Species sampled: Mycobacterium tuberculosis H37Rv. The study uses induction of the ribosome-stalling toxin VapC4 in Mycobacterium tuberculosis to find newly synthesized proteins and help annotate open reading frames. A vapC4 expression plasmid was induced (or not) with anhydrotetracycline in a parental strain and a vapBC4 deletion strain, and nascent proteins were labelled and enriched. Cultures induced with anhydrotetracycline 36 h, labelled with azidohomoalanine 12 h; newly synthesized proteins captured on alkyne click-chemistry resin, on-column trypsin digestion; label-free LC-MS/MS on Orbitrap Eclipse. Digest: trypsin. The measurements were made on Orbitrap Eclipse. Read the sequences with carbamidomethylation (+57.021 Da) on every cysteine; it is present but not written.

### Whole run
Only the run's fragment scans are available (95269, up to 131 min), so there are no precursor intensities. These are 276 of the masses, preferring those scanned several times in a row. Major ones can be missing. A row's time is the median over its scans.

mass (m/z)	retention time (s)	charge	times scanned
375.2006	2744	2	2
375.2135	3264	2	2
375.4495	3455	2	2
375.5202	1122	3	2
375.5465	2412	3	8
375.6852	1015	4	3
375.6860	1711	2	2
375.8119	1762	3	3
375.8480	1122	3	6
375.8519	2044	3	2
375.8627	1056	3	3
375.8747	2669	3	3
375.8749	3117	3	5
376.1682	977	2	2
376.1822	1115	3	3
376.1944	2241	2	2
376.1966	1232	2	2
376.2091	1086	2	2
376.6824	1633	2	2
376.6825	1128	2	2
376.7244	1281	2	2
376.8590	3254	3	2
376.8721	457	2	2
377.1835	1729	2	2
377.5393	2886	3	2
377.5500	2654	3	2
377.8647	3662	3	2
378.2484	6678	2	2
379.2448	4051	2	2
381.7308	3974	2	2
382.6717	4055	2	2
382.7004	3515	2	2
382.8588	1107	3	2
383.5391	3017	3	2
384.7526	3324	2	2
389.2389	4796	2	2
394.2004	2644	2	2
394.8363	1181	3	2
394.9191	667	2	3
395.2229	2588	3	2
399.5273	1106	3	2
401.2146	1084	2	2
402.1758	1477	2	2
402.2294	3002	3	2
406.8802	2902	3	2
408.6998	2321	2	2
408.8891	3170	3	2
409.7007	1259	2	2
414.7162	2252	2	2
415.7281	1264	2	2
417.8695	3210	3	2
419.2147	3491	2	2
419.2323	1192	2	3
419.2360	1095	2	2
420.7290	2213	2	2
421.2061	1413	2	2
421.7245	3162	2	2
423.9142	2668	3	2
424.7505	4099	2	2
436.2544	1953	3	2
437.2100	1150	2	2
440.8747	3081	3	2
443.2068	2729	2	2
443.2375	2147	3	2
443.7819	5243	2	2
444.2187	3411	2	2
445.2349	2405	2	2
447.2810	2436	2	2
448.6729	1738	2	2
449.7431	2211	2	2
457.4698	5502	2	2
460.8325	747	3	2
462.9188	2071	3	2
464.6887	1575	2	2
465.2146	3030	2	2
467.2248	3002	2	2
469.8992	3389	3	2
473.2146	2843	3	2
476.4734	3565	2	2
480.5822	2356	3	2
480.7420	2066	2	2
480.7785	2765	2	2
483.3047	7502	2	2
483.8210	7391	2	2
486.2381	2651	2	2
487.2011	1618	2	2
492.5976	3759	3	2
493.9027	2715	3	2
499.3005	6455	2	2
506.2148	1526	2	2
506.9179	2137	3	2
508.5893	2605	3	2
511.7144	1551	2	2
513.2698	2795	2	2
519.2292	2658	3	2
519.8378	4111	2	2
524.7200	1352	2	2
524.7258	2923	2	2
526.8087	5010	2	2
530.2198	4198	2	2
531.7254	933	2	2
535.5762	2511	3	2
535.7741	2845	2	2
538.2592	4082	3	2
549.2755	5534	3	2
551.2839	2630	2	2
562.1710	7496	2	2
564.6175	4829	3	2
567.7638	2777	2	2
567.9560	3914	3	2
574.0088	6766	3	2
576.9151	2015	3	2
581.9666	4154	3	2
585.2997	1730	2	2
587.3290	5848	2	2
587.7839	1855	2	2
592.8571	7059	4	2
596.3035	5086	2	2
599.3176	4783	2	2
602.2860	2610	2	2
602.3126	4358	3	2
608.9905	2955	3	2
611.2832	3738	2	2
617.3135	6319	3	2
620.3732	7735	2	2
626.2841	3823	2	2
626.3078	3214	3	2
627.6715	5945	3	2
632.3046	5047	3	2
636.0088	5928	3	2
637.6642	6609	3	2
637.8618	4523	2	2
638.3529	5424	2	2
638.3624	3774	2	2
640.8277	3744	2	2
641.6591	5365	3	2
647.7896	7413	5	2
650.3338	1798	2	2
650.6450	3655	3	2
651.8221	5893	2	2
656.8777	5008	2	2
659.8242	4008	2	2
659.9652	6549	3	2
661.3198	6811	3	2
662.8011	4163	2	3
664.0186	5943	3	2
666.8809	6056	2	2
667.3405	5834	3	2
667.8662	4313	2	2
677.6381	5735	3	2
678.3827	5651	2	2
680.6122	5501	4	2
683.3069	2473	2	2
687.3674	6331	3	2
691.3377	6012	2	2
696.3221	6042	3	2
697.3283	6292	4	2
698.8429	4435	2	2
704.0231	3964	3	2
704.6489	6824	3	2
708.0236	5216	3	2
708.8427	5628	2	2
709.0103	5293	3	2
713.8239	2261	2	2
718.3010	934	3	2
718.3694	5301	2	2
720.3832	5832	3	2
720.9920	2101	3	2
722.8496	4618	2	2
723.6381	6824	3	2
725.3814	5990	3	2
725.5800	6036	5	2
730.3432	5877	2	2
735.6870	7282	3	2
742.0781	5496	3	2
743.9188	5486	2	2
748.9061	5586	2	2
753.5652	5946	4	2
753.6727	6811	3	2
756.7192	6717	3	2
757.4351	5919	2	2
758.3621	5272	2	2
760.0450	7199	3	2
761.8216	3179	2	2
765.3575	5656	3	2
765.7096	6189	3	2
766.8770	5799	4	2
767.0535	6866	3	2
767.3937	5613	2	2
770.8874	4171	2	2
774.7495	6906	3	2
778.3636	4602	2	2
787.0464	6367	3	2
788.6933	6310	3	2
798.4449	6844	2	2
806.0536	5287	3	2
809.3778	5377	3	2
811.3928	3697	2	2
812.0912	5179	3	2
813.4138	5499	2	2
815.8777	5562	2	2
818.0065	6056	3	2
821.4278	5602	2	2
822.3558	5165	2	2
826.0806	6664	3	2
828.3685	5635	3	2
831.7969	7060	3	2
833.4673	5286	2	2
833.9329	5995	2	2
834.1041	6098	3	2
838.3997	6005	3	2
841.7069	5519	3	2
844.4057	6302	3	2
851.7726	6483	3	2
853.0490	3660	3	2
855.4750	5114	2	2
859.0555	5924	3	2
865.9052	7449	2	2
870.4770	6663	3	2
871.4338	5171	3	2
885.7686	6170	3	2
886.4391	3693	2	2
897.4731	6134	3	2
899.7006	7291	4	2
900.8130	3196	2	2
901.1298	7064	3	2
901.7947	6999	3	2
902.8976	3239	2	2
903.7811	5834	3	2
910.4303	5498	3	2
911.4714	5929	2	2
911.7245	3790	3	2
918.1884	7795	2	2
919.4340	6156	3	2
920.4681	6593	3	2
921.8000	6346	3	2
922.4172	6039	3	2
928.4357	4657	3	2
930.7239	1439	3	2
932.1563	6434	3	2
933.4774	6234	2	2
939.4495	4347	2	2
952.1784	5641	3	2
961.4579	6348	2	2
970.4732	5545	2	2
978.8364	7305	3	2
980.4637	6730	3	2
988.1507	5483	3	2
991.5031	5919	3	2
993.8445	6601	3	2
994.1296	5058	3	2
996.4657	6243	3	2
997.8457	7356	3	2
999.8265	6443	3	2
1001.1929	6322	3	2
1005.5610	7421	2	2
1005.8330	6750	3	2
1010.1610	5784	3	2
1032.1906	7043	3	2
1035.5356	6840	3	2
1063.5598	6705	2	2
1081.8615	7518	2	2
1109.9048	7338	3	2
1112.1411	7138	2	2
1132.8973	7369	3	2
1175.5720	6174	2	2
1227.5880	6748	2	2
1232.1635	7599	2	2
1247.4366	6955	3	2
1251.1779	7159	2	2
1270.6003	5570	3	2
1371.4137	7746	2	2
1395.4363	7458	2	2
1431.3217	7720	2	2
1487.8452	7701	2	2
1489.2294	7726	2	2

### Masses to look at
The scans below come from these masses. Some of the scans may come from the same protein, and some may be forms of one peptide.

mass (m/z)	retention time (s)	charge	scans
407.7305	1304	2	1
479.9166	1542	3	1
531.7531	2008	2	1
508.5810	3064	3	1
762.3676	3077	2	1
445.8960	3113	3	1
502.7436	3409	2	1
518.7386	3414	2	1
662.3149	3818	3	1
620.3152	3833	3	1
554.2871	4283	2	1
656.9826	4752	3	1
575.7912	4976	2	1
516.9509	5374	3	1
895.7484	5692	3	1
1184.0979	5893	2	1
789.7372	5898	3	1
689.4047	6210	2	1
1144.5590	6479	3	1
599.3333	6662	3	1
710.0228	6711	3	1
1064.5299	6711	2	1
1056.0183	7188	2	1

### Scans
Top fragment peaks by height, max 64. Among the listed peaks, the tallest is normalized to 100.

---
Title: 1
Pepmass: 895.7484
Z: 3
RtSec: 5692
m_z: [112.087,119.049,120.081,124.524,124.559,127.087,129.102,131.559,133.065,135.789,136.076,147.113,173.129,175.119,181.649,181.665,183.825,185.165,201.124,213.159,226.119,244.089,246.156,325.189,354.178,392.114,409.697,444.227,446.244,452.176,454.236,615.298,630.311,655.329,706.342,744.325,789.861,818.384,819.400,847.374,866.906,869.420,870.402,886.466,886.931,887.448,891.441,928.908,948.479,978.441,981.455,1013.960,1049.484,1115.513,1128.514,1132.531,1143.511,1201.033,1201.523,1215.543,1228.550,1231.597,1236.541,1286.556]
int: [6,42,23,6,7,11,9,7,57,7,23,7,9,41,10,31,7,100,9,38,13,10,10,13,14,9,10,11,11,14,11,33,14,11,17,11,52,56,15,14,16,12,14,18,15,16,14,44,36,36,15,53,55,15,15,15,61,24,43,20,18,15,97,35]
Ions assigned: imm. R-NH3 112.09, imm. F 120.08, imm. Y 136.08, y1 175.12, a2 185.17, b2 213.16, internal PGA 226.12, internal VPGA 325.19, y3 446.24, y11²⁺ 615.30, y14²⁺ 789.86, y15²⁺ 847.37, y8-H2O 869.42, y8-NH3 870.40, y16²⁺ 928.91, y17²⁺ 978.44, y18²⁺ 1013.96, y19²⁺ 1049.48, y21²⁺ 1143.51, y22²⁺ 1201.03, y23²⁺ 1236.54
Peptide matches: {"LVADGMAAVYDFSDNEVPGATDRDR as its M+1 isotope": "confident, 99%"}

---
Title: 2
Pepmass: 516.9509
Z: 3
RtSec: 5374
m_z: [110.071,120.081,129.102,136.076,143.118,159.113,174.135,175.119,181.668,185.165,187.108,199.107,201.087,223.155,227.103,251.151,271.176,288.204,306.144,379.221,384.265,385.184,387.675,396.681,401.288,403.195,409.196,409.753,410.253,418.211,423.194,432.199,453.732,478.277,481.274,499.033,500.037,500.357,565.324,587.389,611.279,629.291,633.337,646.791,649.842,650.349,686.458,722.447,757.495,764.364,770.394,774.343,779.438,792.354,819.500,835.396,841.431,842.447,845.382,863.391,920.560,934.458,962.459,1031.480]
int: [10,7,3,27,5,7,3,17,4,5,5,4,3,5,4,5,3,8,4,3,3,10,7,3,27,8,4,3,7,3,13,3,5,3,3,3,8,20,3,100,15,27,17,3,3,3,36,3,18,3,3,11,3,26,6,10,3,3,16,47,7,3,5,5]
Ions assigned: imm. H 110.07, imm. F 120.08, y1 175.12, a2 223.16, b2 251.15, y5 633.34, y12²⁺ 649.84, y12²⁺+i 650.35, y6 770.39, b8 779.44, y7 841.43
Peptide matches: {"HLVGTSLAHPFVDR": "fairly confident, 90%"}

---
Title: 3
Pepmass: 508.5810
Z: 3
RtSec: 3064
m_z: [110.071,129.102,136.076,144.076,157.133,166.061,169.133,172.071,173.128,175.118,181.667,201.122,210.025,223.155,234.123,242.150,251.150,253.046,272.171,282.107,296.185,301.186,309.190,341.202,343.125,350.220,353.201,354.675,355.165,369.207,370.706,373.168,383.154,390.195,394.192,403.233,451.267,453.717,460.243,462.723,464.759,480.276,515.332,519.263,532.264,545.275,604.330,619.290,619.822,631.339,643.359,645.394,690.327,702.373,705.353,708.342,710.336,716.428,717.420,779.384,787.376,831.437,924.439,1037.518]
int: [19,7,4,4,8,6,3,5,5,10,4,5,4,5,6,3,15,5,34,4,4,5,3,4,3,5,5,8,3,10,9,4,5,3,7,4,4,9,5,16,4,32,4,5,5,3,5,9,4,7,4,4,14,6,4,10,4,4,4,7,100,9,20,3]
Ions assigned: imm. H 110.07, a2 144.08, b2 172.07, internal TV-CO 173.13, y1 175.12, internal TV 201.12, internal IH-CO 223.16, internal IH 251.15, y2 272.17, internal VIH 350.22, y7²⁺ 394.19, internal TVIH 451.27, y8-H2O²⁺ 453.72, y8²⁺ 462.72, y9²⁺ 519.26, y4 532.26, y5 619.29, y6 690.33, y13²⁺ 705.35, y7 787.38, y8 924.44, y9 1037.52
Peptide matches: {"NGDTVIHPASMEPR": "confident, 99%"}
Probable co-eluting peptide: RHEVADAIVEAANK/3 at m/z 508.27, with y4 403.23, y6 631.34, b6 708.34, b7 779.38

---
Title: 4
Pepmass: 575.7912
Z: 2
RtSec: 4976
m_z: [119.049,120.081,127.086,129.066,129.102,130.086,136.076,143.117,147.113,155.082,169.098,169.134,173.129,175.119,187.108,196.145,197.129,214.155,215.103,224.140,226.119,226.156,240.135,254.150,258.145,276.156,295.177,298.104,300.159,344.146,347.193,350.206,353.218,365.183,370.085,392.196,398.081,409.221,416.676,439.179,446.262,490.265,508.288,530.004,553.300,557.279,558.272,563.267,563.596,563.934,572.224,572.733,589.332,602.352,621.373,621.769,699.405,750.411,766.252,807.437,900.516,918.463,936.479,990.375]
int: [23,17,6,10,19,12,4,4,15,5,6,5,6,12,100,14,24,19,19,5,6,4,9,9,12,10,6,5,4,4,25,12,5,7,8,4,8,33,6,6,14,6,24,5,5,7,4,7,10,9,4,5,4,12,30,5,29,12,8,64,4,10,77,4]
Ions assigned: imm. F 120.08, y1 175.12, a2 187.11, b2 215.10, internal GEL 300.16, b3 344.15, y3-NH3 392.20, y3 409.22, y4 508.29, y5 621.37, y6 750.41, y7 807.44, y8-H2O 918.46, y8 936.48
Peptide matches: {"DVEGELVSFR": "confident, 99%"}

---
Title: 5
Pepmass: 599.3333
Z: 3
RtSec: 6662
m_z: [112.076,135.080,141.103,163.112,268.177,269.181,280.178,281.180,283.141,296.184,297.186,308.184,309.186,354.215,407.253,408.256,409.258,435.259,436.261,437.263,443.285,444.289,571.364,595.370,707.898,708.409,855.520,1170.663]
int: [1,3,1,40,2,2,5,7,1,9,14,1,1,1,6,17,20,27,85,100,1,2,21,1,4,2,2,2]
Ions assigned: b3 283.14, y5 595.37, y12²⁺ 707.90, y7 855.52, y10 1170.66
Peptide matches: {"GPQVPFTDVFLHGLIR": "fairly confident, 90%"}

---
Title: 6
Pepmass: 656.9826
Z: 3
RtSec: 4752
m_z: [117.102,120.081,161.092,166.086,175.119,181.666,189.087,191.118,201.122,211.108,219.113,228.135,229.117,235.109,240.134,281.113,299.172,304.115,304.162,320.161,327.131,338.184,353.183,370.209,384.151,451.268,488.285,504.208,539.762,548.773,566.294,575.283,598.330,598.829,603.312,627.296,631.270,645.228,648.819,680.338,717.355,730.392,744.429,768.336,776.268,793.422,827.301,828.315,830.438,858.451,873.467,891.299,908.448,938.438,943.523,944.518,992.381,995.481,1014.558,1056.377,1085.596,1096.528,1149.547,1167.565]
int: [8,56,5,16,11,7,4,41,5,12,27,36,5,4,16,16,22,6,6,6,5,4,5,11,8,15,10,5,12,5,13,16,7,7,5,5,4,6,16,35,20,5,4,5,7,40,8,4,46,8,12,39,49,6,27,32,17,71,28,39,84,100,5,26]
Ions assigned: y1 175.12, a2 201.12, b2-H2O 211.11, b2 229.12, y2 304.16, y5 631.27, y6 768.34, y8 938.44
Peptide matches: {"VETMLGDTAIAVHPDDER": "fairly confident, 90%"}
Probable co-eluting peptide: FATSDLNDLYR/2 at m/z 657.82, with b2 219.11, b3 320.16, y2 338.18, y3 451.27, y4 566.29, y5 680.34, y6 793.42, y7 908.45, y8 995.48, y9 1096.53, y10 1167.57

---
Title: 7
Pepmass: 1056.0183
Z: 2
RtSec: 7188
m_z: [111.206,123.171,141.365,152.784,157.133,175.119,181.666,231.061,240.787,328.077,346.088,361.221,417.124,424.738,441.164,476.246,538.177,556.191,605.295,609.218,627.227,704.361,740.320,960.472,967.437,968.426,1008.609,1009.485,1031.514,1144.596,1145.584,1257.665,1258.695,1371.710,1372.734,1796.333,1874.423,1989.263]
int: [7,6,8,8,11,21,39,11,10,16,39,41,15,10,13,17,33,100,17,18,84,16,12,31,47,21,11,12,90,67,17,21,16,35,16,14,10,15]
Ions assigned: y1 175.12, internal DD 231.06, internal DDD 346.09, y3 361.22, internal DDDA 417.12, b4 441.16, y4 476.25, b5-H2O 538.18, b5 556.19, y5 605.30, b6-H2O 609.22, b6 627.23, y6 704.36, b7 740.32, y8 960.47, b9 967.44, y9 1031.51, y10 1144.60, y11 1257.67, y12 1371.71
Peptide matches: {"[-17.0265]-QVDDDALNLLAQQVEDSVR": "confident, 99%"}

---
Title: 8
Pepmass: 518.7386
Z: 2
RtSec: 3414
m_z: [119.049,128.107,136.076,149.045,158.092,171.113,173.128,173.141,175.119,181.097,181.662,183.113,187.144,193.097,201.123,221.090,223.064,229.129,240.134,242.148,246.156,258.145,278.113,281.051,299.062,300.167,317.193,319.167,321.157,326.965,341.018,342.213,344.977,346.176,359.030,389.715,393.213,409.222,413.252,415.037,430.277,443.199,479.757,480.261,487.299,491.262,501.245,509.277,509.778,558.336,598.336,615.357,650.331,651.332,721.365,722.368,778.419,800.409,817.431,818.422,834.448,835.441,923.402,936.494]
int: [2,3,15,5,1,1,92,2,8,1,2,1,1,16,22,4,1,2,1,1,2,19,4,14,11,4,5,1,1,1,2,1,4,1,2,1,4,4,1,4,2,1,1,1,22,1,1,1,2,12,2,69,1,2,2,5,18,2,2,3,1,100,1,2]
Ions assigned: nothing assigned
Peptide matches: no confident match

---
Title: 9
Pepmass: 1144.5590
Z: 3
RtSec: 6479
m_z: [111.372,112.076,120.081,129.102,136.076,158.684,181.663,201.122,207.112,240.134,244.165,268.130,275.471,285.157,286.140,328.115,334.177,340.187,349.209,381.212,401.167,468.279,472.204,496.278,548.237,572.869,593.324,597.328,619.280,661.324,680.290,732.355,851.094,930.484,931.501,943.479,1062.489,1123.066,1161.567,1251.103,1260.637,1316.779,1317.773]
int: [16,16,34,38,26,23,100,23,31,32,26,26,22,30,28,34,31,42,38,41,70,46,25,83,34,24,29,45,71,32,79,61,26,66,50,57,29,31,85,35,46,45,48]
Ions assigned: imm. F 120.08, y1-H2O 129.10, imm. Y 136.08, a2 207.11, internal PDD 328.12, b3 334.18, internal PLE 340.19, y3 349.21, internal EKPL 468.28, y4 496.28, internal PDTTFV 661.32, b8 930.48, y8 943.48, y10 1161.57, y23²⁺ 1251.10, y11 1260.64
Peptide matches: {"SFVEKPLEPPGTPDDPDTTFVSMGNYIFTTK as its M+1 isotope": "tentative, 60%"}

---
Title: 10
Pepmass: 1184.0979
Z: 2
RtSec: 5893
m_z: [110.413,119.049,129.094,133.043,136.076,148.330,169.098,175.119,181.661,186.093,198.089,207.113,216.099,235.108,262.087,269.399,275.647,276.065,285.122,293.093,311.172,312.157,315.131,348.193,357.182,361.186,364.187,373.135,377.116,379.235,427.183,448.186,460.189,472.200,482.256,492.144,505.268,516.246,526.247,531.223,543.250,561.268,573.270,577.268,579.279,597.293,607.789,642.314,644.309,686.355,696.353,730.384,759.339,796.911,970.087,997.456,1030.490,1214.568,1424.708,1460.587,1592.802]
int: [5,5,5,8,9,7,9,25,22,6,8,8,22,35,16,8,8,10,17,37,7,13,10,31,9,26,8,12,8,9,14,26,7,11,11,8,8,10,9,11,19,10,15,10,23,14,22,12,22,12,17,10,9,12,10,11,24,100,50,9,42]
Ions assigned: imm. Y 136.08, internal AP 169.10, y1 175.12, a2 207.11, b2 235.11, internal AAPA 311.17, internal N[+0.9840]GAA 315.13, b3 348.19, y3 361.19, internal PAPL 379.24, y5 577.27, y11²⁺ 607.79, b7-H2O 686.36, y15²⁺ 796.91, y9 1030.49, y11 1214.57, y13 1424.71, y15 1592.80
Peptide matches: {"YALLN[+0.9840]GAAPAPLPSPNELTDADR": "fairly confident, 90%"}

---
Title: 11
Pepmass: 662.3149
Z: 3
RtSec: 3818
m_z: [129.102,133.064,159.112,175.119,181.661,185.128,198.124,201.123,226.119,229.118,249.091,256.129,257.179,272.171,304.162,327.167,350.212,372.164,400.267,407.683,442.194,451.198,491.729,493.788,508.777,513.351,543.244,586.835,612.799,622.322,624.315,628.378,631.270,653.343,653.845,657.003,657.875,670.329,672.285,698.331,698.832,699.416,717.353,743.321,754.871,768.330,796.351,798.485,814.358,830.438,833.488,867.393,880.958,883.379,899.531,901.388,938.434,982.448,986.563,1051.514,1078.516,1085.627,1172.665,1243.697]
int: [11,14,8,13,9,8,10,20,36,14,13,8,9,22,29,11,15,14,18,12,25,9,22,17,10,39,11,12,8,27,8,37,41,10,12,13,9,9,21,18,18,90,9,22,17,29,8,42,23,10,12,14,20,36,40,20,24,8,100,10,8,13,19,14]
Relative to scan 6, this peptide measures about 16.00 Da heavier. The peaks in common include scan 6's b2, y1, y2, y5, y6 and y8.
Ions assigned: y1 175.12, a2 201.12, b2 229.12, y2 304.16, y5 631.27, y13²⁺ 698.33, y13²⁺+i 698.83, b14-H2O²⁺ 717.35, y14²⁺ 754.87, y6 768.33, y7 867.39, y8 938.43, y9 1051.51
Peptide matches: {"VETM[+15.9949]LGDTAIAVHPDDER": "confident, 99%"}
Probable co-eluting peptide: PQTTDEAASVSTVADIKPR/3 at m/z 662.68, with b2 226.12, y2 272.17, b3 327.17, y3 400.27, y4 513.35, b5 543.24, y5 628.38, b6 672.29, y6 699.42, b7 743.32, y7 798.49, b8 814.36, y8 899.53, b9 901.39, y9 986.56, y10 1085.63, y11 1172.67, y12 1243.70

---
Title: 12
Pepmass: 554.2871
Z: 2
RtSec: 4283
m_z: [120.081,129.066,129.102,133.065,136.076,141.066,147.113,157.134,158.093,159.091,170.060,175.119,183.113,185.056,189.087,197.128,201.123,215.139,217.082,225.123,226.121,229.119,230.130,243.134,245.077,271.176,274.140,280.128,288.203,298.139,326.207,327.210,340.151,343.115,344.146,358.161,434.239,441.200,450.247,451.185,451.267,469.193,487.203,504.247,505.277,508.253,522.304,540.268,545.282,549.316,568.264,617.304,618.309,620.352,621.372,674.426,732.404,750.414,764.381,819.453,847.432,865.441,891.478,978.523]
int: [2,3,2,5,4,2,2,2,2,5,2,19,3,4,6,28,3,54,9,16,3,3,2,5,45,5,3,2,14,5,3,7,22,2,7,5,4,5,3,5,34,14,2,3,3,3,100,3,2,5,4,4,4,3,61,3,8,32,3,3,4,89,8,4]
Ions assigned: imm. Y 136.08, y1-NH3 158.09, y1 175.12, internal LD-CO 201.12, a2 215.14, internal DE-CO 217.08, b2-H2O 225.12, internal LD 229.12, b2 243.13, internal DE 245.08, y2-NH3 271.18, y2 288.20, b3-H2O 340.15, internal DEV 344.15, b3 358.16, y3-NH3 434.24, y3 451.27, b4-H2O 469.19, b4 487.20, y4-NH3 505.28, y4 522.30, precursor-H2O²⁺ 545.28, b5-H2O 568.26, y5 621.37, y6-H2O 732.40, y6 750.41, y7-H2O 847.43, y7 865.44, y8 978.52
Peptide matches: {"ELDEVAYLR": "confident, 99%"}

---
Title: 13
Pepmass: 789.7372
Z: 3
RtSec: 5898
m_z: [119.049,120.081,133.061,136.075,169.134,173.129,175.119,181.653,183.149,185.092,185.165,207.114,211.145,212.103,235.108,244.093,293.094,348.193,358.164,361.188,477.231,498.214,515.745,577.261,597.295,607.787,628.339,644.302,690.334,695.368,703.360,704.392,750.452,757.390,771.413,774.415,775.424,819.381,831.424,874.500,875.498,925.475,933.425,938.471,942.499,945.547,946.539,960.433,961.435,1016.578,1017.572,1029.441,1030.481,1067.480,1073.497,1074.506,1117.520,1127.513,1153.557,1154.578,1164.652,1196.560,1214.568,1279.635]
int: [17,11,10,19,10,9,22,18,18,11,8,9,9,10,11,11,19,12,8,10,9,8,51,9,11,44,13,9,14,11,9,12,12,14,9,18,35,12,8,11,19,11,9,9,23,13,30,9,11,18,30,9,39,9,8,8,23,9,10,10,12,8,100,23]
Ions assigned: imm. Y 136.08, y1 175.12, internal PL-CO 183.15, internal PS 185.09, a2 207.11, internal PL 211.15, internal PN 212.10, b2 235.11, internal NE 244.09, b3 348.19, y3 361.19, y9²⁺ 515.75, y5 577.26, y11²⁺ 607.79, y6 690.33, b8-NH3 757.39, b8 774.42, b8+i 775.42, y7 819.38, b10-NH3 925.48, y8 933.43, b10 942.50, y9 1030.48, y10 1117.52, y11-H2O 1196.56, y11 1214.57
Peptide matches: {"YALLNGAAPAPLPSPNELTDADR as its M+1 isotope": "confident, 99%"}

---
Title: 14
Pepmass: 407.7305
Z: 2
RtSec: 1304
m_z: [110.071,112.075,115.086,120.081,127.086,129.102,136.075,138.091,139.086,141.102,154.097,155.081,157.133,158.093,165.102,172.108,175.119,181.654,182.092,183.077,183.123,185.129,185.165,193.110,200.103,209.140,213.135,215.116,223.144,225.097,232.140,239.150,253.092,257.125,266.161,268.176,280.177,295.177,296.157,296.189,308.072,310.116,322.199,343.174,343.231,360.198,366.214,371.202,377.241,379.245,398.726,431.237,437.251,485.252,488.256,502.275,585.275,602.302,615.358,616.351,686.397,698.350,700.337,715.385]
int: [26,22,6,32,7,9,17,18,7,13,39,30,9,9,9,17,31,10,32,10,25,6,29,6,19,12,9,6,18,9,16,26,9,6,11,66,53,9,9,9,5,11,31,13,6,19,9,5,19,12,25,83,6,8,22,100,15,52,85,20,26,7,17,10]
Ions assigned: internal AL-CO 157.13, y1-NH3 158.09, a2 172.11, y1 175.12, b2-H2O 182.09, b2-NH3 183.08, internal AL 185.13, b2 200.10, y2-NH3 215.12, y2 232.14, internal AQG 257.13, b3-H2O 295.18, b3-NH3 296.16, y3-NH3 343.17, y3 360.20, b4-H2O 366.21, precursor-H2O²⁺ 398.73, y4 431.24, b5-H2O 437.25, y5-NH3 485.25, y5 502.28, y6 615.36, y7 686.40
Peptide matches: {"QALAAQGR": "confident, 99%"}

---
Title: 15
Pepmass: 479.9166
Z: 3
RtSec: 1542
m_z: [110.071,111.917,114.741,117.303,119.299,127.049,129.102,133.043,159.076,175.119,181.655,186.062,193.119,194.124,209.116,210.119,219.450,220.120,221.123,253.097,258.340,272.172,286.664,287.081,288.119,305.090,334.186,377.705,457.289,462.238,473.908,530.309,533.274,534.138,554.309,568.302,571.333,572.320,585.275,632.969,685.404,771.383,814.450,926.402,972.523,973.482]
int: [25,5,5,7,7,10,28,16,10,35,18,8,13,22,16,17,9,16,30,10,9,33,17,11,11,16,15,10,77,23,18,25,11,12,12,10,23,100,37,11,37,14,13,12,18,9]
Ions assigned: imm. H 110.07, y1 175.12, b3²⁺ 209.12, b5²⁺ 334.19, b6²⁺ 377.71, precursor-H2O³⁺ 473.91, b4 530.31, y5 585.28, y7 771.38
Peptide matches: {"RPYLHSVGHSER": "confident, 99%"}

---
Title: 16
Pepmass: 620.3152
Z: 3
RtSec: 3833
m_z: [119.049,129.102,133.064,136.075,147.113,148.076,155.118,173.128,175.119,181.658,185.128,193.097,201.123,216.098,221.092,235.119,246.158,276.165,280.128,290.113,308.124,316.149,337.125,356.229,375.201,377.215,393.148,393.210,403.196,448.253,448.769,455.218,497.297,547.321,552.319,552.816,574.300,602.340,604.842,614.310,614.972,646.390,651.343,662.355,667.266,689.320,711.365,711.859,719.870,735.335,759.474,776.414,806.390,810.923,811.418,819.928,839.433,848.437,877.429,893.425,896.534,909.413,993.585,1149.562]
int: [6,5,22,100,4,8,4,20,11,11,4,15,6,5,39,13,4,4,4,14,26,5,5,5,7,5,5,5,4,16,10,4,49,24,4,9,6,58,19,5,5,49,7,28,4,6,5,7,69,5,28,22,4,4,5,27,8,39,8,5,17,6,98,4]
Ions assigned: imm. Y 136.08, internal SL-CO 173.13, y1 175.12, a2 193.10, internal SL 201.12, internal SQ 216.10, b2 221.09, internal PH 235.12, y2 276.17, a3 280.13, b3-H2O 290.11, b3 308.12, internal SLD 316.15, y3 377.22, b4-H2O 403.20, y4 448.25, y8²⁺ 448.77, y9²⁺ 497.30, y5 547.32, y10-H2O²⁺ 552.32, y10-NH3²⁺ 552.82, y11²⁺ 604.84, precursor-H2O³⁺ 614.31, y6 646.39, y12²⁺ 662.36, y13²⁺ 719.87, y7 759.47, y14²⁺ 776.41, y15-H2O²⁺ 810.92, y15-NH3²⁺ 811.42, y15²⁺ 819.93, y16-H2O²⁺ 839.43, y16²⁺ 848.44, y8 896.53, y9 993.59
Peptide matches: {"YGSLDDSQPHIVVATTR": "confident, 99%"}

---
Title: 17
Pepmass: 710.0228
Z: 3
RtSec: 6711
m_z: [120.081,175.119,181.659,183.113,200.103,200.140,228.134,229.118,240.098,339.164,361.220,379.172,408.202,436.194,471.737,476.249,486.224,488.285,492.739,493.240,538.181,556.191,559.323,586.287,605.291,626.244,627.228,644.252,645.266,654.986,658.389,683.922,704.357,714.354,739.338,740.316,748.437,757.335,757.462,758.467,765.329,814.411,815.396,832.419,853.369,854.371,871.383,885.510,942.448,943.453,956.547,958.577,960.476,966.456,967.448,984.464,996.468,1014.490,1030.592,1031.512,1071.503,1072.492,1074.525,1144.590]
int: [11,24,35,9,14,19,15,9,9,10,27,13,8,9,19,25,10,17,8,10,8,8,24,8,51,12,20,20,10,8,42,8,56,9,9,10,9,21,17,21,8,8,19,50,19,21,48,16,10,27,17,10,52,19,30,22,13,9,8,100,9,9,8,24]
Compared with scan 7, the neutral mass is about 17.02 Da heavier. Recurring here: that scan's y1, y3, y4, y5, y6, y8, y9 and y10. Shifted by that mass: that scan's b6 to 644.25, b7 to 757.34, b9 to 984.46.
Ions assigned: y1 175.12, internal AQ 200.10, a2 200.14, b2 228.13, internal VE 229.12, y3 361.22, y7-NH3²⁺ 408.20, y8-H2O²⁺ 471.74, y4 476.25, b5-NH3 556.19, y5 605.29, b6-H2O 626.24, b6-NH3 627.23, b6 644.25, y6 704.36, b7-NH3 740.32, b7 757.34, y7-H2O 814.41, y7-NH3 815.40, y7 832.42, b8-H2O 853.37, b8 871.38, y8-NH3 943.45, y8 960.48, b9-H2O 966.46, b9-NH3 967.45, b9 984.46, y9-NH3 1014.49, y9 1031.51, y10 1144.59
Peptide matches: {"QVDDDALNLLAQQVEDSVR": "confident, 99%"}

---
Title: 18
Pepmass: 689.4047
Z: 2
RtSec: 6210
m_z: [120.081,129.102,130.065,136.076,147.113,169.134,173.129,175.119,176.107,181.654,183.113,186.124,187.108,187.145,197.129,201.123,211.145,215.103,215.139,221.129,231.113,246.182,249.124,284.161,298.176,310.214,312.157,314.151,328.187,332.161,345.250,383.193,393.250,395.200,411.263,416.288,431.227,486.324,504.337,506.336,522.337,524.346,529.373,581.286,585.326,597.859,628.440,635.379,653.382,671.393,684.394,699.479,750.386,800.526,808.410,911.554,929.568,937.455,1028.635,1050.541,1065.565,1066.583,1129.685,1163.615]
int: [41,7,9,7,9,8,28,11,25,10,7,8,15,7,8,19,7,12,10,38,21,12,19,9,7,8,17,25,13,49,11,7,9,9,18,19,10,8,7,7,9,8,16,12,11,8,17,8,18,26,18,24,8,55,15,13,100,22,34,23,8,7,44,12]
Ions assigned: imm. F 120.08, y1-H2O 129.10, y1 147.11, internal TV-CO 173.13, internal TV-H2O 183.11, internal TV 201.12, a2 221.13, b2-H2O 231.11, y2 246.18, b2 249.12, b3-H2O 332.16, y3 345.25, y4 416.29, b4-H2O 431.23, y5 529.37, y6 628.44, y7 699.48, y8 800.53, y9-H2O 911.55, y9 929.57, y10 1028.64, y11 1129.69
Peptide matches: {"FTTVETAVLAVVK": "confident, 99%"}

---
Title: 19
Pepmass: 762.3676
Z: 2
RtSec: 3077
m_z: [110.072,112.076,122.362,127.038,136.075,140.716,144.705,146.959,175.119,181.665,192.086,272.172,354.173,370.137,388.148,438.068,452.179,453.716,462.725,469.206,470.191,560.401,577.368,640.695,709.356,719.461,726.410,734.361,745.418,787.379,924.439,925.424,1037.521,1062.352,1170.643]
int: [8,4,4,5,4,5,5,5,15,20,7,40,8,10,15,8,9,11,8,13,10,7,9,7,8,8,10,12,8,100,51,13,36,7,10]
Same neutral mass as scan 3, in a different charge state and at about the same time. Recurring here: scan 3's y1, y2, y7, y8, y8²⁺ and y9.
Ions assigned: imm. H 110.07, y1 175.12, y2 272.17, b4-H2O 370.14, b4 388.15, y8-H2O²⁺ 453.72, y8²⁺ 462.73, b5-H2O 469.21, b5-NH3 470.19, y7 787.38, y8 924.44, y9 1037.52
Peptide matches: {"NGDTVIHPASMEPR": "fairly confident, 90%"}

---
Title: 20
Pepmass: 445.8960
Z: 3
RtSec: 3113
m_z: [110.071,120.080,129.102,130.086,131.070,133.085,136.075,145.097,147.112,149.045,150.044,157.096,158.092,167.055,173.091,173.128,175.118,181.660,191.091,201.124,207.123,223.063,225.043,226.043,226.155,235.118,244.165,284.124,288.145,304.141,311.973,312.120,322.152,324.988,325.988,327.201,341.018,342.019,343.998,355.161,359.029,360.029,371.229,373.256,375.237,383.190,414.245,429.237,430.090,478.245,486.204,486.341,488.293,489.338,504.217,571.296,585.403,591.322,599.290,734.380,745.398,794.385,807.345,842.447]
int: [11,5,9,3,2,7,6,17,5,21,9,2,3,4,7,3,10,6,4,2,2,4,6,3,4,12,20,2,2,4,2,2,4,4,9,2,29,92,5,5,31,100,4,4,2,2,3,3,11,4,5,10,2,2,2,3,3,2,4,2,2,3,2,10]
Ions assigned: imm. H 110.07, y1-H2O 129.10, y1-NH3 130.09, a2 145.10, y1 147.11, b2 173.09, y2-H2O 226.16, y2 244.17, y4 488.29, y7 745.40, y8 842.45
Peptide matches: {"TASPHPAADMLPK": "fairly confident, 90%"}

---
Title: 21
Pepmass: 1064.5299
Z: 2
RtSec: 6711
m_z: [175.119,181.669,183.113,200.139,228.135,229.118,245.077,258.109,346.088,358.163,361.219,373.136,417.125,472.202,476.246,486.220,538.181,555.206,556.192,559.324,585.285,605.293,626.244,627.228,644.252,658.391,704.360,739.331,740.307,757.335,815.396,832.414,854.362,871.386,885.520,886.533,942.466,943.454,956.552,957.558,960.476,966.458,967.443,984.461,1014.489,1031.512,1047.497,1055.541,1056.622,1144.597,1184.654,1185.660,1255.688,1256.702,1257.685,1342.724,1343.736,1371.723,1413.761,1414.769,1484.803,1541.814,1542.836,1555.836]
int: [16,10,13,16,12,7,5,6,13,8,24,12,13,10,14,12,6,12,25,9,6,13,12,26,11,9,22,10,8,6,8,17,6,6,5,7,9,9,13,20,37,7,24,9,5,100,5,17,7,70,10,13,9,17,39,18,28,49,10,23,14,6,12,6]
Same neutral mass as scan 17, in a different charge state and at about the same time. The peaks in common include scan 17's y3, y4, y5, y6, y7, y8, y9 and y10.
Ions assigned: y1 175.12, a2 200.14, b2 228.14, internal ED 245.08, internal DDD 346.09, y3 361.22, internal DDDA 417.13, internal QVED 472.20, y4 476.25, b5-H2O 555.21, b5-NH3 556.19, y5 605.29, b6-H2O 626.24, b6-NH3 627.23, b6 644.25, y6 704.36, b7-H2O 739.33, b7-NH3 740.31, b7 757.34, y7-NH3 815.40, y7 832.41, b8-NH3 854.36, b8 871.39, y8-H2O 942.47, y8-NH3 943.45, y8 960.48, b9-H2O 966.46, b9-NH3 967.44, b9 984.46, y9-NH3 1014.49, y9 1031.51, y10 1144.60, y11 1257.69, y12 1371.72, y13 1484.80, y14 1555.84
Peptide matches: {"QVDDDALNLLAQQVEDSVR": "confident, 99%"}
Probable co-eluting peptide: IDEQVQASAEVAQVVAALER/2 at m/z 1063.56, with b2 229.12, b3 358.16, b4 486.22, y5 559.32, b5 585.29, y6 658.39, y8 885.52, y9 956.55, y13 1342.72, y14 1413.76

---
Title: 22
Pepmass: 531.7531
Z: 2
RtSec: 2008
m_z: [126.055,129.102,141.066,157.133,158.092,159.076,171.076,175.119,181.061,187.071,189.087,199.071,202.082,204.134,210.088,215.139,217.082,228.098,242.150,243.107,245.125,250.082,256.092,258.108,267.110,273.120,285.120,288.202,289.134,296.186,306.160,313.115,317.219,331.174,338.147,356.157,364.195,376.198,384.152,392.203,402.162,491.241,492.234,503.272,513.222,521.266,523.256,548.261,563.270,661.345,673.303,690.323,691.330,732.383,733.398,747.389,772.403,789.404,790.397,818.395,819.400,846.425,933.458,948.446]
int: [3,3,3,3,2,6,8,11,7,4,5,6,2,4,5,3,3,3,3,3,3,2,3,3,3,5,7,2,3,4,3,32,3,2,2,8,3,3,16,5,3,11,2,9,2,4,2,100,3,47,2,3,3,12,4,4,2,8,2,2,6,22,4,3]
Ions assigned: y1-NH3 158.09, y1 175.12, a2 189.09, b2-H2O 199.07, internal SGG 202.08, b2 217.08, internal GAI 242.15, internal GGQ 243.11, b3-H2O 256.09, internal SGGA 273.12, y2-NH3 289.13, y2 306.16, b4-H2O 313.12, y6²⁺ 331.17, b5-H2O 384.15, b5 402.16, y4 491.24, y5 548.26, y6 661.35, y7 732.38, y8 789.40, y9 846.43, y10 933.46
Peptide matches: {"ESGGAIGGQMR": "confident, 99%"}

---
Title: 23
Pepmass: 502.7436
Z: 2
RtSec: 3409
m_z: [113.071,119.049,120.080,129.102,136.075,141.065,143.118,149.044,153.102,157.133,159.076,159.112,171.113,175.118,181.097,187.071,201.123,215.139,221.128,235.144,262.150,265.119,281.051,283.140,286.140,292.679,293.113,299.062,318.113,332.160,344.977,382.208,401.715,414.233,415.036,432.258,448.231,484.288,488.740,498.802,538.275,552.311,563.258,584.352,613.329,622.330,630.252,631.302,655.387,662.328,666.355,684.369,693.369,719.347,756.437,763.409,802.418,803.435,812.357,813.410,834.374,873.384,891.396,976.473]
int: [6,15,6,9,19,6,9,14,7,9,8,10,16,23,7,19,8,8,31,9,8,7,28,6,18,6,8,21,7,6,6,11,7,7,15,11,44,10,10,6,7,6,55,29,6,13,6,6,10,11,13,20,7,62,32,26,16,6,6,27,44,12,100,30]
Ions assigned: a2 143.12, b2-H2O 153.10, b2 171.11, y1 175.12, y2 262.15, b3 286.14, y3 448.23, y4 563.26, y5 662.33, y6 719.35, b8-H2O 812.36, y7 834.37, y8-H2O 873.38, y8 891.40
Peptide matches: {"LGDGVDWSR": "confident, 99%"}
Probable co-eluting peptide: GGMGEVYEAEHTVK/3 at m/z 502.90, with y4 484.29, y5 613.33, y6 684.37, y7 813.41, y8 976.47

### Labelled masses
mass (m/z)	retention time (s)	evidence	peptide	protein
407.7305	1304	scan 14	QALAAQGR	valS
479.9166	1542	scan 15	RPYLHSVGHSER	valS
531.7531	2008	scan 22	ESGGAIGGQMR	valS
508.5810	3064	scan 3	NGDTVIHPASMEPR	valS
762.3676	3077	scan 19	NGDTVIHPASMEPR	valS
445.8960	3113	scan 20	TASPHPAADMLPK	valS
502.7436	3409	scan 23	LGDGVDWSR	valS
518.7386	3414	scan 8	unassigned	-
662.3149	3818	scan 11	VETM[+15.9949]LGDTAIAVHPDDER	valS
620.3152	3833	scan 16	YGSLDDSQPHIVVATTR	valS
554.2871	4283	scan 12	ELDEVAYLR	nrdR
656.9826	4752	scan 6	VETMLGDTAIAVHPDDER	valS
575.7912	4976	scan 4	DVEGELVSFR	valS
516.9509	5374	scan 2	HLVGTSLAHPFVDR	valS
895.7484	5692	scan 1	LVADGMAAVYDFSDNEVPGATDRDR as its M+1 isotope	glgC
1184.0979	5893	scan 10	YALLN[+0.9840]GAAPAPLPSPNELTDADR	valS
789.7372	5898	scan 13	YALLNGAAPAPLPSPNELTDADR as its M+1 isotope	valS
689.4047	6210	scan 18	FTTVETAVLAVVK	nrdR
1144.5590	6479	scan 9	SFVEKPLEPPGTPDDPDTTFVSMGNYIFTTK as its M+1 isotope (uncertain)	glgC, if the peptide is right
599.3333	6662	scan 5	GPQVPFTDVFLHGLIR	valS
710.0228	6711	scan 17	QVDDDALNLLAQQVEDSVR	nrdR
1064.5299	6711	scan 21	QVDDDALNLLAQQVEDSVR	nrdR
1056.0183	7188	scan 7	[-17.0265]-QVDDDALNLLAQQVEDSVR	nrdR

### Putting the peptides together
- Scans 2, 3, 4, 5, 6, 10, 11, 13, 14, 15, 16, 19, 20, 22 and 23: 12 peptides of Valine--tRNA ligase (valS, P9WFS9). These scans cover residues 2-14, 130-140, 142-150, 202-246, 249-262, 333-340, 346-357, 387-400, 519-534 and 600-622 of its 886 residues.
- Scans 7, 12, 17, 18 and 21: 3 peptides of Transcriptional repressor NrdR (nrdR, P9WIZ1). These scans cover residues 38-50, 75-93 and 115-123 of its 154 residues.